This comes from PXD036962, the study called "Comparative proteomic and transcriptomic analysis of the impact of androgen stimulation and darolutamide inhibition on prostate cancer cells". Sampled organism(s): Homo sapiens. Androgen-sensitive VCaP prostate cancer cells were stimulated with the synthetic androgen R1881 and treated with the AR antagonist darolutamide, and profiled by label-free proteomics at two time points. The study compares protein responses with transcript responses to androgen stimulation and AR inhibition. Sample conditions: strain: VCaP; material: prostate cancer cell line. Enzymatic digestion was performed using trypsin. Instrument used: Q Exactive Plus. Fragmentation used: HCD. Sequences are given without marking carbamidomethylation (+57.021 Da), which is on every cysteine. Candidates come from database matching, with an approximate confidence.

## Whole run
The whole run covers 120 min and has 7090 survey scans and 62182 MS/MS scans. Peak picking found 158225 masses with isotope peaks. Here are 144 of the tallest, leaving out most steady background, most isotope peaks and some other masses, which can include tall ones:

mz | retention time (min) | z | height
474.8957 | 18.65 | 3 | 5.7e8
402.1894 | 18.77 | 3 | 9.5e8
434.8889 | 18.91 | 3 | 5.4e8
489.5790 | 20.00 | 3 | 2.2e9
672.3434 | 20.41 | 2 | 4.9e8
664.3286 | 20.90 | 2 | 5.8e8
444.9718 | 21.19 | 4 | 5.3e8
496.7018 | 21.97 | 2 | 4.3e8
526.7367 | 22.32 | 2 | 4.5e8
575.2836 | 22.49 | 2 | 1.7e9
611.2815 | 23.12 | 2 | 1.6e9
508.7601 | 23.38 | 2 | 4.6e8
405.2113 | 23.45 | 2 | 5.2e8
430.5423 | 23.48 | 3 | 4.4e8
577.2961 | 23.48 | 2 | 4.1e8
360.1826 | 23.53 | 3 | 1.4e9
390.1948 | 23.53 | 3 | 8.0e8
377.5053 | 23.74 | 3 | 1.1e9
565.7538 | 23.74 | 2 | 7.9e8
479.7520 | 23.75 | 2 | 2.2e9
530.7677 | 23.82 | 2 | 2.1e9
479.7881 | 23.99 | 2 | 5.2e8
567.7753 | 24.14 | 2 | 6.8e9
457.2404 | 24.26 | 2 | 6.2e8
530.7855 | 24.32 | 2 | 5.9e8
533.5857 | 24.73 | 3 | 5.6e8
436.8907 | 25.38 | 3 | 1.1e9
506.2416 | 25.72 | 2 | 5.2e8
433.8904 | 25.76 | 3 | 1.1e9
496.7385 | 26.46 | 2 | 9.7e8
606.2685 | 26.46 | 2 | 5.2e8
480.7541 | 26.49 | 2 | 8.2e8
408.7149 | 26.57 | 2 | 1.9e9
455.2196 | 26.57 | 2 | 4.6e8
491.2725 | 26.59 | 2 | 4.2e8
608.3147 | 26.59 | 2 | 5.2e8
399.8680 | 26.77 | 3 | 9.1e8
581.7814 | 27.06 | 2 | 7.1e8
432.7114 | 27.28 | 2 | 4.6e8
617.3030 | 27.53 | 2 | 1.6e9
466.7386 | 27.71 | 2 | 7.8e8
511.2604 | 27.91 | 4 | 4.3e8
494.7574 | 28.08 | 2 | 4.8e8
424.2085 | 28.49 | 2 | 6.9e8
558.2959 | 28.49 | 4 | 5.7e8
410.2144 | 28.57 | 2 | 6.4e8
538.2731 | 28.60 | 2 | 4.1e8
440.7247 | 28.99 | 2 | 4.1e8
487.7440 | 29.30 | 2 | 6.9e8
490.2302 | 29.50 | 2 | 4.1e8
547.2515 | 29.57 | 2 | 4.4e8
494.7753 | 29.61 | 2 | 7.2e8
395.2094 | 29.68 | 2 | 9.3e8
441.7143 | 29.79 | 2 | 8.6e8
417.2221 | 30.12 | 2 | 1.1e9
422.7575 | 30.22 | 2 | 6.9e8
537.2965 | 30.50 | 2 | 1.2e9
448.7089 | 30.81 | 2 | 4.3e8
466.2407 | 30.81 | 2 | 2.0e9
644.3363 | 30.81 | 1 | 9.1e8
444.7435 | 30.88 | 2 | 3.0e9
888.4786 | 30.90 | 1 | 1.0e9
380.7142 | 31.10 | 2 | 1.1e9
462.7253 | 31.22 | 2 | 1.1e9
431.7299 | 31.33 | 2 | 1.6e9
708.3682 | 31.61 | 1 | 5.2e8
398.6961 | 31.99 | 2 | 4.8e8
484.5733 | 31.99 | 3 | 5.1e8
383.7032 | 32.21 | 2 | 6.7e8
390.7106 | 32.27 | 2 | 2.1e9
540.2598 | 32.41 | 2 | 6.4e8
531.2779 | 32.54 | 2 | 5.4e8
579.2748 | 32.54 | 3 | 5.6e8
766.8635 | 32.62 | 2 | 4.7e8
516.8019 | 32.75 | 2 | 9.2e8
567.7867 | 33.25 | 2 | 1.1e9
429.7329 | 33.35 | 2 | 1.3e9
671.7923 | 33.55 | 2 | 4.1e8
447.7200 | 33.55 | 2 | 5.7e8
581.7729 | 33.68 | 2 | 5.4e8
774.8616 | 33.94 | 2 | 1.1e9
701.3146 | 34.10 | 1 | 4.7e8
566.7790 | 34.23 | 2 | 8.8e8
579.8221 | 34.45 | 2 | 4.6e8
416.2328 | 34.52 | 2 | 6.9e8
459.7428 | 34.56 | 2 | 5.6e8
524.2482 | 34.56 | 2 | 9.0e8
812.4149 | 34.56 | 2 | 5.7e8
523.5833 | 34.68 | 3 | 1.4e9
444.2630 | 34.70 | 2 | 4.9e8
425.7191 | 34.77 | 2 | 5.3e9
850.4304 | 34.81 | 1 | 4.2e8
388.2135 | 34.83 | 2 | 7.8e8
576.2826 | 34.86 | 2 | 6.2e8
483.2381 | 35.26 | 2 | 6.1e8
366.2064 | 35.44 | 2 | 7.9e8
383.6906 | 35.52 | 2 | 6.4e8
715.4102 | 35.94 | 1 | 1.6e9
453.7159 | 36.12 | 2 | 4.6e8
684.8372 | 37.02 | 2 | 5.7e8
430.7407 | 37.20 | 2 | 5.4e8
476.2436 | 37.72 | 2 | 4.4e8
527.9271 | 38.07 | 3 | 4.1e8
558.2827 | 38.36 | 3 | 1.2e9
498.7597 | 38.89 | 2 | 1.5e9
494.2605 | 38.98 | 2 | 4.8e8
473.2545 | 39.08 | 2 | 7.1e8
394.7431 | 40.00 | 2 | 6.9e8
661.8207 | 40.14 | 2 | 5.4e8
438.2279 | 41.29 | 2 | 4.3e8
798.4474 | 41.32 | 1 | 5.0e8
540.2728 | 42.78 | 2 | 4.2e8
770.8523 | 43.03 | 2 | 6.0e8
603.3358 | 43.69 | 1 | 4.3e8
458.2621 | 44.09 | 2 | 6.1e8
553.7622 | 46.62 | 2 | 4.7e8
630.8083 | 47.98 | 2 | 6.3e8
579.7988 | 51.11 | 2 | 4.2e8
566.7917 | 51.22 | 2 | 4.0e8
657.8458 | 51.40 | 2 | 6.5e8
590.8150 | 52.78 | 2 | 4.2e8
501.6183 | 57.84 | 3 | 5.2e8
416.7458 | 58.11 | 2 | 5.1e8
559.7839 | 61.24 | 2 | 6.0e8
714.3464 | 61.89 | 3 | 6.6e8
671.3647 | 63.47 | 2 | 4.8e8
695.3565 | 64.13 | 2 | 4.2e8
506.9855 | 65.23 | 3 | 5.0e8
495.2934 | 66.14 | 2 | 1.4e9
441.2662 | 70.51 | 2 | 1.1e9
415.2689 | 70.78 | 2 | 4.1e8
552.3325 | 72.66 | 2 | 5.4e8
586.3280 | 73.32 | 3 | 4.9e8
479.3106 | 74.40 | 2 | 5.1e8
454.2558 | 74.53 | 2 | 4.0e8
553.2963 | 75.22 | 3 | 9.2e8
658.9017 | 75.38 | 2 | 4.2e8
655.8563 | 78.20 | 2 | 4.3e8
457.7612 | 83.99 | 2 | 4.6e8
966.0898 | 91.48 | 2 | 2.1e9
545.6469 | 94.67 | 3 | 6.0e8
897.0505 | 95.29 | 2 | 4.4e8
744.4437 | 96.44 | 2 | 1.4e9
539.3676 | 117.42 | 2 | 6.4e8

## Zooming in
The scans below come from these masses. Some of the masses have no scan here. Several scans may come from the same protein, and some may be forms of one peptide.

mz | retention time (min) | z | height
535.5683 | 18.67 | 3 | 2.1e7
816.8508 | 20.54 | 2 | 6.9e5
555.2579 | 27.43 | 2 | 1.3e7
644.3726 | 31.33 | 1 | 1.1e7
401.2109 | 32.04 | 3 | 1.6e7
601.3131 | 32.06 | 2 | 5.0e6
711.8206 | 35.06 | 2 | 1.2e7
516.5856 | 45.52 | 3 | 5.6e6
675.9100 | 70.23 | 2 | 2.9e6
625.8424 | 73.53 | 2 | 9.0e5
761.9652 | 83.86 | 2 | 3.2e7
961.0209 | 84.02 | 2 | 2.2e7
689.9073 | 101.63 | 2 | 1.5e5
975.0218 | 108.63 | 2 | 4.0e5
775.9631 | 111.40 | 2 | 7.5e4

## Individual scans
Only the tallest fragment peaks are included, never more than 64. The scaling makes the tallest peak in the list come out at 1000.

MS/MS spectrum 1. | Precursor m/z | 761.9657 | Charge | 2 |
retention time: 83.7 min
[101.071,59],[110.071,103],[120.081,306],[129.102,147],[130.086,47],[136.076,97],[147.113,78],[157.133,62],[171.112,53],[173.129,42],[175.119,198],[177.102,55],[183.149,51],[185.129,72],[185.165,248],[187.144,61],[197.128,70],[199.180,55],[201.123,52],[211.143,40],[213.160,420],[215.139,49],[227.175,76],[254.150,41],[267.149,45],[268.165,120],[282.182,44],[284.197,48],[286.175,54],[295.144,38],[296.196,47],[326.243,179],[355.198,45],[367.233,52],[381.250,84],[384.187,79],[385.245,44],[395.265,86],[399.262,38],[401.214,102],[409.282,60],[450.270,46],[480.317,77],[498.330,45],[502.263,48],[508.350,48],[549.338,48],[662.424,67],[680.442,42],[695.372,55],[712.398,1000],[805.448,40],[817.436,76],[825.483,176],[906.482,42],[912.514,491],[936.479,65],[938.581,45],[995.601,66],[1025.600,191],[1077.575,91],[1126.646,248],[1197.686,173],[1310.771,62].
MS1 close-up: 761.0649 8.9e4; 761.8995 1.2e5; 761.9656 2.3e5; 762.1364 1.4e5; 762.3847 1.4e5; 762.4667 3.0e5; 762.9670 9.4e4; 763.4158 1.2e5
Fragment annotation: internal LA-CO 157.133, internal LS-CO 173.129, y1+ 175.119, internal IP-CO 183.149, internal LA 185.129, a2+ 185.165, internal TL-CO 187.144, internal TL-H2O 197.128, internal LL-CO 199.180, internal LS 201.123, internal IP 211.143, b2+ 213.160, internal TL 215.139, internal LL 227.175, internal LAT-H2O 268.165, internal LAT 286.175, b3+ 326.243, y3-NH3+ 384.187, internal LLAT 399.262, y3+ 401.214, b5-H2O+ 480.317, b5+ 498.330, y4+ 502.263, b7-H2O+ 680.442, y6-NH3+ 695.372, y6+ 712.398, y7+ 825.483, y8+ 912.514, y9+ 1025.600, y10+ 1126.646, y11+ 1197.686, y12+ 1310.771
Sequence: VLLATLSIPITPER
How sure: 99%
Source protein: Eukaryotic translation initiation factor 3 subunit A (EIF3A, Q14152)

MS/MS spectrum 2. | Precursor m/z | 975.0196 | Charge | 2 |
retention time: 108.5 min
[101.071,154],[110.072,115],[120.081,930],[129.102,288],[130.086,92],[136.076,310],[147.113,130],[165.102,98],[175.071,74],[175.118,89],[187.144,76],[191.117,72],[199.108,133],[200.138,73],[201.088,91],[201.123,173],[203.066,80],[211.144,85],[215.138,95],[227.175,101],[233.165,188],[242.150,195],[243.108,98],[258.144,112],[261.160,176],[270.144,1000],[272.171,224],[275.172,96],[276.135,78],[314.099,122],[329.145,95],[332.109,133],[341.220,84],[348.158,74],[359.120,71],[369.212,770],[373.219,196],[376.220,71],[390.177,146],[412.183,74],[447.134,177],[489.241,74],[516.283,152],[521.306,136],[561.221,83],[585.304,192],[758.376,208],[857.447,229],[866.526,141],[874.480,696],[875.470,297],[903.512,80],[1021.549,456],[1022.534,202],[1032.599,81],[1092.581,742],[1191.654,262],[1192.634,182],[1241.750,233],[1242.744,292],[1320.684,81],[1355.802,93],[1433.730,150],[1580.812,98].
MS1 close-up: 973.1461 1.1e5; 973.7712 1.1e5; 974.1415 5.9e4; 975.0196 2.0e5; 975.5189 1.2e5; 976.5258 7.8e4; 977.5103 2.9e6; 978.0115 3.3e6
Fragment annotation: imm(Q) 101.071, imm(F) 120.081, imm(Y) 136.076, y1+ 175.118, b2+ 199.108, internal PL 211.144, a3+ 242.150, internal NQ 243.108, b3+ 270.144, y2+ 272.171, a4+ 341.220, b4+ 369.212, y3+ 373.219, internal FNQ 390.177, internal VFNQ 489.241, b5+ 516.283, b7+ 758.376, b8+ 857.447, y7+ 874.480, y8+ 1021.549, y9+ 1092.581, y10+ 1191.654, y12+ 1433.730, y13+ 1580.812
Sequence: (fo)-LGAVFNQVAFPLQYTPR
How sure: 90%
Source protein: Splicing factor 3B subunit 3 (SF3B3, Q15393)

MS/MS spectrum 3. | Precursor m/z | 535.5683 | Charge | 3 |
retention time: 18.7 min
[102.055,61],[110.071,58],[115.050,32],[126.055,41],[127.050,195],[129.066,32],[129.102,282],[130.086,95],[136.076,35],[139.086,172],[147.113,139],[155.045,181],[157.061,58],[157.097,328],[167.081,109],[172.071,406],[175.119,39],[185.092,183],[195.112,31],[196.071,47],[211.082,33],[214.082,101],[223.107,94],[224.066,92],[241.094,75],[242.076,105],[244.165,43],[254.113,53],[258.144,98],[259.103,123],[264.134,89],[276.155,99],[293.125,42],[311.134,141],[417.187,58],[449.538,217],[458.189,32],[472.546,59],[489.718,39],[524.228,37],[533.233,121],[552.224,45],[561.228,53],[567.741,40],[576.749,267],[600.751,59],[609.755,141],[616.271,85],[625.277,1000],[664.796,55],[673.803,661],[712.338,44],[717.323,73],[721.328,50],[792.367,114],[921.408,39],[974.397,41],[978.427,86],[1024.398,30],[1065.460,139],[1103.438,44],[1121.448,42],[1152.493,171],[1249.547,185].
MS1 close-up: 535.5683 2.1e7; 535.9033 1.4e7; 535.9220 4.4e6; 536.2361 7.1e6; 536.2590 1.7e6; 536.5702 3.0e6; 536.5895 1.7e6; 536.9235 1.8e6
Fragment annotation: imm(E) 102.055, y1-H2O+ 129.102, y1-NH3+ 130.086, y1+ 147.113, b2-NH3+ 155.045, internal SP-CO 157.097, internal SP-H2O 167.081, b2+ 172.071, internal SP 185.092, internal PP 195.112, b3-H2O+ 241.094, b3-NH3+ 242.076, y2-H2O+ 258.144, b3+ 259.103, y2+ 276.155, y12+++ 449.538, internal PSSGE 458.189, y8++ 489.718, y9-H2O++ 524.228, y9++ 533.233, y10-H2O++ 567.741, y10++ 576.749, b12++ 600.751, y11-H2O++ 616.271, y11++ 625.277, y12-H2O++ 664.796, y12++ 673.803, y13++ 717.323, y5+ 721.328, y6+ 792.367, y7+ 921.408, y8+ 978.427, y9+ 1065.460, y10+ 1152.493, y11+ 1249.547
Sequence: GNSPPSSGEACREEK
How sure: 90%
Source protein: N-alpha-acetyltransferase 10 (NAA10, P41227)

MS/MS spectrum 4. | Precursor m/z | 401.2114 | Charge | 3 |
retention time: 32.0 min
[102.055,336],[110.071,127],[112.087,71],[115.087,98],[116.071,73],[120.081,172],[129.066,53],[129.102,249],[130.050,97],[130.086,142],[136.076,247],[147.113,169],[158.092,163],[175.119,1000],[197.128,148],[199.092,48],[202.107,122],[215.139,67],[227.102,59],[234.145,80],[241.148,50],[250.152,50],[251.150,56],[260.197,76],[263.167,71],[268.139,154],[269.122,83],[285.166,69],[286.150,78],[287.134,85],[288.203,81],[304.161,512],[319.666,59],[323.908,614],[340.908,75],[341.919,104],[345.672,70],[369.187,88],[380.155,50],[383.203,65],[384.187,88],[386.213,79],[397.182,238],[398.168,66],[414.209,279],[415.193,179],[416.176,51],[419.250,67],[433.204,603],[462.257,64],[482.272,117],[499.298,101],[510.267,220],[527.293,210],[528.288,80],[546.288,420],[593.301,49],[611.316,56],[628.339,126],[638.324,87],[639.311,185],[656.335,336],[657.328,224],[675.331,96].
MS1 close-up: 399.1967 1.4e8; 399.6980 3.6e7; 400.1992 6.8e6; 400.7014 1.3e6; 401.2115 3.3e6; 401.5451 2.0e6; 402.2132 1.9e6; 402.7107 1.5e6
Fragment annotation: imm(E) 102.055, imm(R-NH3) 112.087, y1-NH3+ 158.092, y1+ 175.119, b3-NH3++ 199.092, b2-NH3+ 268.139, b2+ 285.166, y2-H2O+ 286.150, y2-NH3+ 287.134, y2+ 304.161, b5-H2O++ 319.666, a3+ 386.213, b3-NH3+ 397.182, b3+ 414.209, y3-H2O+ 415.193, y3-NH3+ 416.176, y3+ 433.204, a4+ 499.298, b4-NH3+ 510.267, b4+ 527.293, y4+ 546.288, a5+ 628.339, b5-H2O+ 638.324, b5-NH3+ 639.311, b5+ 656.335, y5+ 675.331
Sequence: QRELEIEER
How sure: 99%
Source protein: Eukaryotic translation initiation factor 3 subunit A (EIF3A, Q14152)

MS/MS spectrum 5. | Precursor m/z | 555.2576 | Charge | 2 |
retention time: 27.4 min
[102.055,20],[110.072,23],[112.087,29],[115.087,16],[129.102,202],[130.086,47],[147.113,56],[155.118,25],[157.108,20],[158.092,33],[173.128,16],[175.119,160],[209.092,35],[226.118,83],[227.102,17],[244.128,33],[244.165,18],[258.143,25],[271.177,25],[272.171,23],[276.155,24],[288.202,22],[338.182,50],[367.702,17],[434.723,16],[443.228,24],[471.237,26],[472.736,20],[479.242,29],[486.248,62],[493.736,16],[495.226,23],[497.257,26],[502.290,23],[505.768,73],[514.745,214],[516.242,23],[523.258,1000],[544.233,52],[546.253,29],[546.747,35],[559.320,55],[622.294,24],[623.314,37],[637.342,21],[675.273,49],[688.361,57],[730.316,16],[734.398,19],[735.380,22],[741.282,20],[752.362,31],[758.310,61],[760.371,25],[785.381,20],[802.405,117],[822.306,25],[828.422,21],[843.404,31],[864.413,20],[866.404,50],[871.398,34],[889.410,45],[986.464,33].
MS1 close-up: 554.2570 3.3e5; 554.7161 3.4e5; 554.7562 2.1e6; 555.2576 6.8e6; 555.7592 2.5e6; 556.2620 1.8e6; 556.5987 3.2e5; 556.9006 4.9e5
Fragment annotation: imm(E) 102.055, imm(R-NH3) 112.087, y1-H2O+ 157.108, y1-NH3+ 158.092, y1+ 175.119, y2-NH3+ 271.177, y2+ 288.202, a4+ 516.242, p-CH4SO++ 523.258, b4+ 544.233, p-H2O++ 546.253, p-NH3++ 546.747, b5+ 675.273, b6-CH4SO+ 758.310, b6+ 822.306, b7-CH4SO+ 871.398, y7-CH4SO+ 889.410
Sequence: REEEMM(ox)IR
How sure: 85%
Source protein: Splicing factor, proline- and glutamine-rich (SFPQ, P23246)

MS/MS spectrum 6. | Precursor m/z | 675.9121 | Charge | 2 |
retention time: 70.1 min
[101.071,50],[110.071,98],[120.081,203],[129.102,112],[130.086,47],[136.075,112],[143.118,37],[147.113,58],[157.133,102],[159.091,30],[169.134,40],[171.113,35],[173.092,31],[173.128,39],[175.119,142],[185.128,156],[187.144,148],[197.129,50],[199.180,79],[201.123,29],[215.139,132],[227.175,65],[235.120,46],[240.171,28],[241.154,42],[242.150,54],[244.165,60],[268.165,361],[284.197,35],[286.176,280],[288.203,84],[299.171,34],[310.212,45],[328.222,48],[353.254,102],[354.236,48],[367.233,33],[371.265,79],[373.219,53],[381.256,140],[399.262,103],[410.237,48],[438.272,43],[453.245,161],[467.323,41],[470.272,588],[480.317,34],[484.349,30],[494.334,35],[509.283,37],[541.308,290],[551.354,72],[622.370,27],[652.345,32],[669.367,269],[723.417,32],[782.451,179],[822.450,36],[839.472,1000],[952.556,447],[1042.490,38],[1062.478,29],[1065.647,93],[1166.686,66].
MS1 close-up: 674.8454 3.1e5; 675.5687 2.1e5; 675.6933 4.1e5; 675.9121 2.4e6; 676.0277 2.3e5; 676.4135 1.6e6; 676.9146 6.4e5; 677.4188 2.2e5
Fragment annotation: imm(Q) 101.071, internal LG-CO 143.118, a2+ 157.133, internal LG 171.113, internal AT 173.092, y1+ 175.119, b2+ 185.128, internal TL-CO 187.144, internal TL-H2O 197.129, internal LL-CO 199.180, internal TL 215.139, internal LL 227.175, internal LQ 242.150, b3-H2O+ 268.165, internal LLG 284.197, b3+ 286.176, internal GLQ 299.171, internal TLL-H2O 310.212, internal TLL 328.222, a4+ 371.265, y3+ 373.219, b4+ 399.262, internal LQAP 410.237, y4-NH3+ 453.245, y4+ 470.272, b5-H2O+ 494.334, y5+ 541.308, b6-H2O+ 551.354, y6-NH3+ 652.345, y6+ 669.367, y7+ 782.451, y8-NH3+ 822.450, y8+ 839.472, y9+ 952.556, y10+ 1065.647, y11+ 1166.686
Sequence: LATLLGLQAPPTR
How sure: 99%
Source protein: Eukaryotic translation initiation factor 3 subunit A (EIF3A, Q14152)

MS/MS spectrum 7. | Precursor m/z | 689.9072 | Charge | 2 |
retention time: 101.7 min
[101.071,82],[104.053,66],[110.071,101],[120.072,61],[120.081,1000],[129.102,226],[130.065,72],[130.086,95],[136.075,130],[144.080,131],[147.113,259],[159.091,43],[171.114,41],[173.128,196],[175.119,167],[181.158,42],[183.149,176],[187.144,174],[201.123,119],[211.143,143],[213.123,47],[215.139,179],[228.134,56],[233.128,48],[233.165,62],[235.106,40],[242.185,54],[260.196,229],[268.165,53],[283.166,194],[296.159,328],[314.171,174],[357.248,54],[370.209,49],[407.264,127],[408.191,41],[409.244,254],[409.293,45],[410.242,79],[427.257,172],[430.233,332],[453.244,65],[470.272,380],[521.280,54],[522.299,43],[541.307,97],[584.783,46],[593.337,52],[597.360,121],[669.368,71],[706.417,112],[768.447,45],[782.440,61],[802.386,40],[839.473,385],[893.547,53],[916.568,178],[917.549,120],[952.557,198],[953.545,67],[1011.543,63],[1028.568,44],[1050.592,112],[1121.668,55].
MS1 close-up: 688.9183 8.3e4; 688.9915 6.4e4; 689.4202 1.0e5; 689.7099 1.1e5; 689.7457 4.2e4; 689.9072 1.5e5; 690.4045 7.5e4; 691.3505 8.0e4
Against scan 6, the neutral mass is about 27.99 Da heavier. The peaks in common include that scan's y1+, y4+, y5+, y6+, y8+ and y9+. Shifted by that mass: that scan's b2+ to 213.123, b3+ to 314.171, b4+ to 427.257.
Fragment annotation: imm(Q) 101.071, y1+ 175.119, b2+ 213.123, b3-H2O+ 296.159, b3+ 314.171, internal GLQA 370.209, b4-H2O+ 409.244, internal LQAP 410.242, b4+ 427.257, y4-NH3+ 453.244, y4+ 470.272, y5+ 541.307, b6+ 597.360, y6+ 669.368, y8+ 839.473, y9+ 952.557
Sequence: (fo)-LATLLGLQAPPTR
How sure: 90%
Source protein: Eukaryotic translation initiation factor 3 subunit A (EIF3A, Q14152)

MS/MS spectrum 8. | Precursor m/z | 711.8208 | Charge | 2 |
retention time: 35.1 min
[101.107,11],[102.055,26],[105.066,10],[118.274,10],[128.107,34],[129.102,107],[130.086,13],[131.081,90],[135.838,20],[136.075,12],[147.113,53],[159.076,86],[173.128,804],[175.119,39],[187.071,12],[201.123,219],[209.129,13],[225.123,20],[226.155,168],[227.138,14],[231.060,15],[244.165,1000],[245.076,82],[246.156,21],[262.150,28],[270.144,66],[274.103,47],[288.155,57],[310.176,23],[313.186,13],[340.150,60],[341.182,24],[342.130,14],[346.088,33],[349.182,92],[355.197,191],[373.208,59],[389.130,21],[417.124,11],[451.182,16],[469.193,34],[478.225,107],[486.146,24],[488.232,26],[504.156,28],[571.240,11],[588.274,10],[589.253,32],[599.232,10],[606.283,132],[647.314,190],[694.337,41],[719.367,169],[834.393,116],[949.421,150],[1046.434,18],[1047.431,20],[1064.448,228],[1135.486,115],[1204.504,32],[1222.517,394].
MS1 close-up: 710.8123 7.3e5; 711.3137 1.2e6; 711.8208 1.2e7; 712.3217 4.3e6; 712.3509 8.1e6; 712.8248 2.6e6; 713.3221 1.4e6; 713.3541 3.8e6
Fragment annotation: imm(E) 102.055, internal SA-CO 131.081, internal SA 159.076, a2+ 173.128, y1+ 175.119, internal AD 187.071, b2+ 201.123, internal DD 231.060, y2+ 262.150, b3-H2O+ 270.144, internal SAD 274.103, b3+ 288.155, b4-H2O+ 341.182, internal DDD 346.088, y3+ 349.182, internal SADD 389.130, internal ADDD 417.124, y4+ 478.225, b6-H2O+ 571.240, y5-H2O+ 588.274, y5+ 606.283, y6+ 719.367, y7+ 834.393, y8+ 949.421, y9-H2O+ 1046.434, y9-H2O+ isotope 1047.431, y9+ 1064.448, y10+ 1135.486, y11-H2O+ 1204.504, y11+ 1222.517
Sequence: SISADDDLQESSR
How sure: 99%
Source protein: Negative elongation factor E (NELFE, P18615)

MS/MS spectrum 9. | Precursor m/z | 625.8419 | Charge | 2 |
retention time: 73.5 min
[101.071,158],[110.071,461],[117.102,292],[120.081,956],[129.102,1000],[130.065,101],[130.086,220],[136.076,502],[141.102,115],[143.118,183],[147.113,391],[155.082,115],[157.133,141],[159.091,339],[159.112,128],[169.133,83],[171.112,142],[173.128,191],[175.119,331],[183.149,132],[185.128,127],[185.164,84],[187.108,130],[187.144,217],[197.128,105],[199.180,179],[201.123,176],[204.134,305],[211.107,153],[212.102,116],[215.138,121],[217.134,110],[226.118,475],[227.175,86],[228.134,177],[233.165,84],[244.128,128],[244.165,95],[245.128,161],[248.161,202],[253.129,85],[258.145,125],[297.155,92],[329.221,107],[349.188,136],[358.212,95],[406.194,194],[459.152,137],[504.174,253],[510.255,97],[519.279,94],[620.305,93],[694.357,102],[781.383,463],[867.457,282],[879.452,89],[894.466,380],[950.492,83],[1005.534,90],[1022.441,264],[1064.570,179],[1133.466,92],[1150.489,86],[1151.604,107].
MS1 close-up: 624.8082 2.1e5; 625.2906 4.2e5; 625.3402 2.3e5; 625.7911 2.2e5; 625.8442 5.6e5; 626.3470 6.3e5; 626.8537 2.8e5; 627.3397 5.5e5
Fragment annotation: imm(W) 159.091, a2+ 159.112, y1+ 175.119, b2+ 187.108, b3-H2O+ 226.118, b3+ 244.128, internal SGL 258.145, y3-NH3+ 358.212, y5+ 694.357, y6+ 781.383, y7+ 894.466, y9+ 1064.570, y10+ 1151.604
Sequence: VSGLLSW(diox)TLSR
How sure: 85%
Source protein: Cytosolic iron-sulfur assembly component 2A (CIAO2A, Q9H5X1)

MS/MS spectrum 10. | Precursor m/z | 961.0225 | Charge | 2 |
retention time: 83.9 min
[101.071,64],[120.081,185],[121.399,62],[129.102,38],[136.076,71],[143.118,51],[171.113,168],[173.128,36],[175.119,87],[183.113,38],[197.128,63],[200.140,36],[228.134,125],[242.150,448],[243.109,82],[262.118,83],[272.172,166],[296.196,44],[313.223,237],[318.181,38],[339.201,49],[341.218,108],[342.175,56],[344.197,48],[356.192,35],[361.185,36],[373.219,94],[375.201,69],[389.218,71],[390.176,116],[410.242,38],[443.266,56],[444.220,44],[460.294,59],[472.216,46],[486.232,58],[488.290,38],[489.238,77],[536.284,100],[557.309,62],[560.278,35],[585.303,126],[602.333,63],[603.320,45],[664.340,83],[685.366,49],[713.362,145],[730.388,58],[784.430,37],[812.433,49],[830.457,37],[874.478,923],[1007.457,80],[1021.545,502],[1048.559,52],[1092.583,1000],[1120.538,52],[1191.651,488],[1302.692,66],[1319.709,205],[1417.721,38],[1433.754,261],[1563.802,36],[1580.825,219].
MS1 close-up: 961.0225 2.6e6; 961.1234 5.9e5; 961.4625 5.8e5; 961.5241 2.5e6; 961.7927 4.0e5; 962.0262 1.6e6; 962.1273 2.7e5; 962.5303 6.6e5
Against scan 2, this peptide measures about 27.99 Da lighter. Recurring here: that scan's y2+, y3+, y7+, y8+, y9+, y10+, y12+ and y13+. Moved by the same mass: scan 2's b2+ to 171.113, b3+ to 242.150, b4+ to 341.218, b5+ to 488.290, b7+ to 730.388.
Fragment annotation: imm(Q) 101.071, imm(F) 120.081, imm(Y) 136.076, a2+ 143.118, b2+ 171.113, y1+ 175.119, internal QV-CO 200.140, internal QV 228.134, b3+ 242.150, internal NQ 243.109, internal FN 262.118, y2+ 272.172, a4+ 313.223, internal AVF 318.181, internal PLQ 339.201, b4+ 341.218, internal NQV 342.175, y3-NH3+ 356.192, internal VFN 361.185, y3+ 373.219, internal GAVF 375.201, internal FNQ 390.176, a5+ 460.294, b5+ 488.290, y4+ 536.284, b6-NH3+ 585.303, b6+ 602.333, y5+ 664.340, b7-NH3+ 713.362, b7+ 730.388, b8-NH3+ 812.433, y7+ 874.478, y8+ 1021.545, y9+ 1092.583, y10+ 1191.651, y11-NH3+ 1302.692, y11+ 1319.709, y12+ 1433.754, y13-NH3+ 1563.802, y13+ 1580.825
Sequence: LGAVFNQVAFPLQYTPR
How sure: 99%
Source protein: Splicing factor 3B subunit 3 (SF3B3, Q15393)

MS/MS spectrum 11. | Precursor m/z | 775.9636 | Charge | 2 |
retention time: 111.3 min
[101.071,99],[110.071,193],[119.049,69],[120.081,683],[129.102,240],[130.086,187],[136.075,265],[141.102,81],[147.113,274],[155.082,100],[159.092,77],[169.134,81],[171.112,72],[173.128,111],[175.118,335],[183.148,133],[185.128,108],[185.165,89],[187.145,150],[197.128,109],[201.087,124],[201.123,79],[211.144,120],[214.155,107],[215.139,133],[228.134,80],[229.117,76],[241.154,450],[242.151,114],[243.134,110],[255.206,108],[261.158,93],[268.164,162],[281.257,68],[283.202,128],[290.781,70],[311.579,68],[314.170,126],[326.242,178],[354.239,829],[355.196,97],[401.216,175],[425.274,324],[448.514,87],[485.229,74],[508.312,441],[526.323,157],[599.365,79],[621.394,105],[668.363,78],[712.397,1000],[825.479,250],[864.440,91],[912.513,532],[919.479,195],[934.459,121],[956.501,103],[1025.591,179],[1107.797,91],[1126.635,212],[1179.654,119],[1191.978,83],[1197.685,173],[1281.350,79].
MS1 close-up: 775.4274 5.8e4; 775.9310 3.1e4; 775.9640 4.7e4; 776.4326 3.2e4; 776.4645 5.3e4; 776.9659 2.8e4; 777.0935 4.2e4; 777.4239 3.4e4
Against scan 1, this peptide measures about 28.00 Da heavier. Recurring here: that scan's y1+, y3+, y6+, y7+, y8+, y9+, y10+ and y11+. Shifted by that mass: that scan's b2+ to 241.154, b3+ to 354.239, b5+ to 526.323.
Fragment annotation: internal LS-CO 173.128, y1+ 175.118, internal IP-CO 183.148, internal LA 185.128, internal TL-CO 187.145, internal TL-H2O 197.128, internal LS 201.123, internal IP 211.144, internal TL 215.139, b2+ 241.154, a3+ 326.242, b3+ 354.239, y3+ 401.216, b4+ 425.274, y4-NH3+ 485.229, b5-H2O+ 508.312, b5+ 526.323, b6-H2O+ 621.394, y6+ 712.397, y7+ 825.479, y8+ 912.513, y9+ 1025.591, y10+ 1126.635, y11-H2O+ 1179.654, y11+ 1197.685
Sequence: (fo)-VLLATLSIPITPER
How sure: 90%
Source protein: Eukaryotic translation initiation factor 3 subunit A (EIF3A, Q14152)

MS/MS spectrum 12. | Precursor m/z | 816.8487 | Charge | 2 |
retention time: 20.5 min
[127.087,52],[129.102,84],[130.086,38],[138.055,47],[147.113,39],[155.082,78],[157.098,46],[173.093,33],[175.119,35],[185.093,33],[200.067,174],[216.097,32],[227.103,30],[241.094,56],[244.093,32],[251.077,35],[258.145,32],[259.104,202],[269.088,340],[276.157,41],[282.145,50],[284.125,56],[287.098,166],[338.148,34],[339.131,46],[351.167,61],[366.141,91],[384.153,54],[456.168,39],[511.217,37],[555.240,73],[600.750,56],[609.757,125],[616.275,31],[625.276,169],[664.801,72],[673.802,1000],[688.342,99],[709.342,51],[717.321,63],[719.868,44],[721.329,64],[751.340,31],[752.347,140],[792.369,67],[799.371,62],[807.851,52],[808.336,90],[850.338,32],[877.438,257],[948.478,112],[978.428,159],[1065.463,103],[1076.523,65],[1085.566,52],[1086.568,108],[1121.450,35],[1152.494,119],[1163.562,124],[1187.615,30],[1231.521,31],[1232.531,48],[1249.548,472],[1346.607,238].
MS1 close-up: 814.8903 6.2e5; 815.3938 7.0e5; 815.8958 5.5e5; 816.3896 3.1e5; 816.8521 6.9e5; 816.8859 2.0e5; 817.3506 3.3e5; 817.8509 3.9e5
Compared with scan 3, the neutral mass is about 28.00 Da heavier. Shared peaks include scan 3's y6+, y8+, y9+, y10+, y11+, y11++, y12++ and y13++. Moved by the same mass: scan 3's b2+ to 200.067, b3+ to 287.098.
Fragment annotation: y1-H2O+ 129.102, y1-NH3+ 130.086, y1+ 147.113, internal SP-CO 157.098, internal SP 185.093, b2+ 200.067, y2-H2O+ 258.145, a3+ 259.104, b3-H2O+ 269.088, y2+ 276.157, internal SPP 282.145, b3+ 287.098, b4-H2O+ 366.141, b4+ 384.153, internal PPSSGE 555.240, y11-H2O++ 616.275, y11++ 625.276, y12-H2O++ 664.801, y12++ 673.802, y13++ 717.321, y5+ 721.329, y6+ 792.369, p-H2O++ 807.851, p-NH3++ 808.336, y8+ 978.428, y9+ 1065.463, y10+ 1152.494, y11-NH3+ 1232.531, y11+ 1249.548, y12+ 1346.607
Sequence: (fo)-GNSPPSSGEACREEK
How sure: 85%
Source protein: N-alpha-acetyltransferase 10 (NAA10, P41227)

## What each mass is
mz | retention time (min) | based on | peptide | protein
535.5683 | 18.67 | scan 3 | GNSPPSSGEACREEK | NAA10
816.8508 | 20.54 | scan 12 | (fo)-GNSPPSSGEACREEK | NAA10
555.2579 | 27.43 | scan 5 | REEEMM(ox)IR | SFPQ
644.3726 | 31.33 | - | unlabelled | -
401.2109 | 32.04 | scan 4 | QRELEIEER | EIF3A
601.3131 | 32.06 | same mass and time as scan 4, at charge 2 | QRELEIEER | EIF3A
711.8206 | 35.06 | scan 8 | SISADDDLQESSR | NELFE
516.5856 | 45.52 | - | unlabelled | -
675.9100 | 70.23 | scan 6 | LATLLGLQAPPTR | EIF3A
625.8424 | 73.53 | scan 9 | VSGLLSW(diox)TLSR | CIAO2A
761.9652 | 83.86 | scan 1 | VLLATLSIPITPER | EIF3A
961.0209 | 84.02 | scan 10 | LGAVFNQVAFPLQYTPR | SF3B3
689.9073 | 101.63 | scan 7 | (fo)-LATLLGLQAPPTR | EIF3A
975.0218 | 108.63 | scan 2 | (fo)-LGAVFNQVAFPLQYTPR | SF3B3
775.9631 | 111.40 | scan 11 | (fo)-VLLATLSIPITPER | EIF3A

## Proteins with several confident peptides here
- Scans 1, 4, 6, 7 and 11: 3 peptides of Eukaryotic translation initiation factor 3 subunit A (EIF3A, Q14152). These scans cover residues 322-335, 355-367 and 860-868 of its 1382 residues.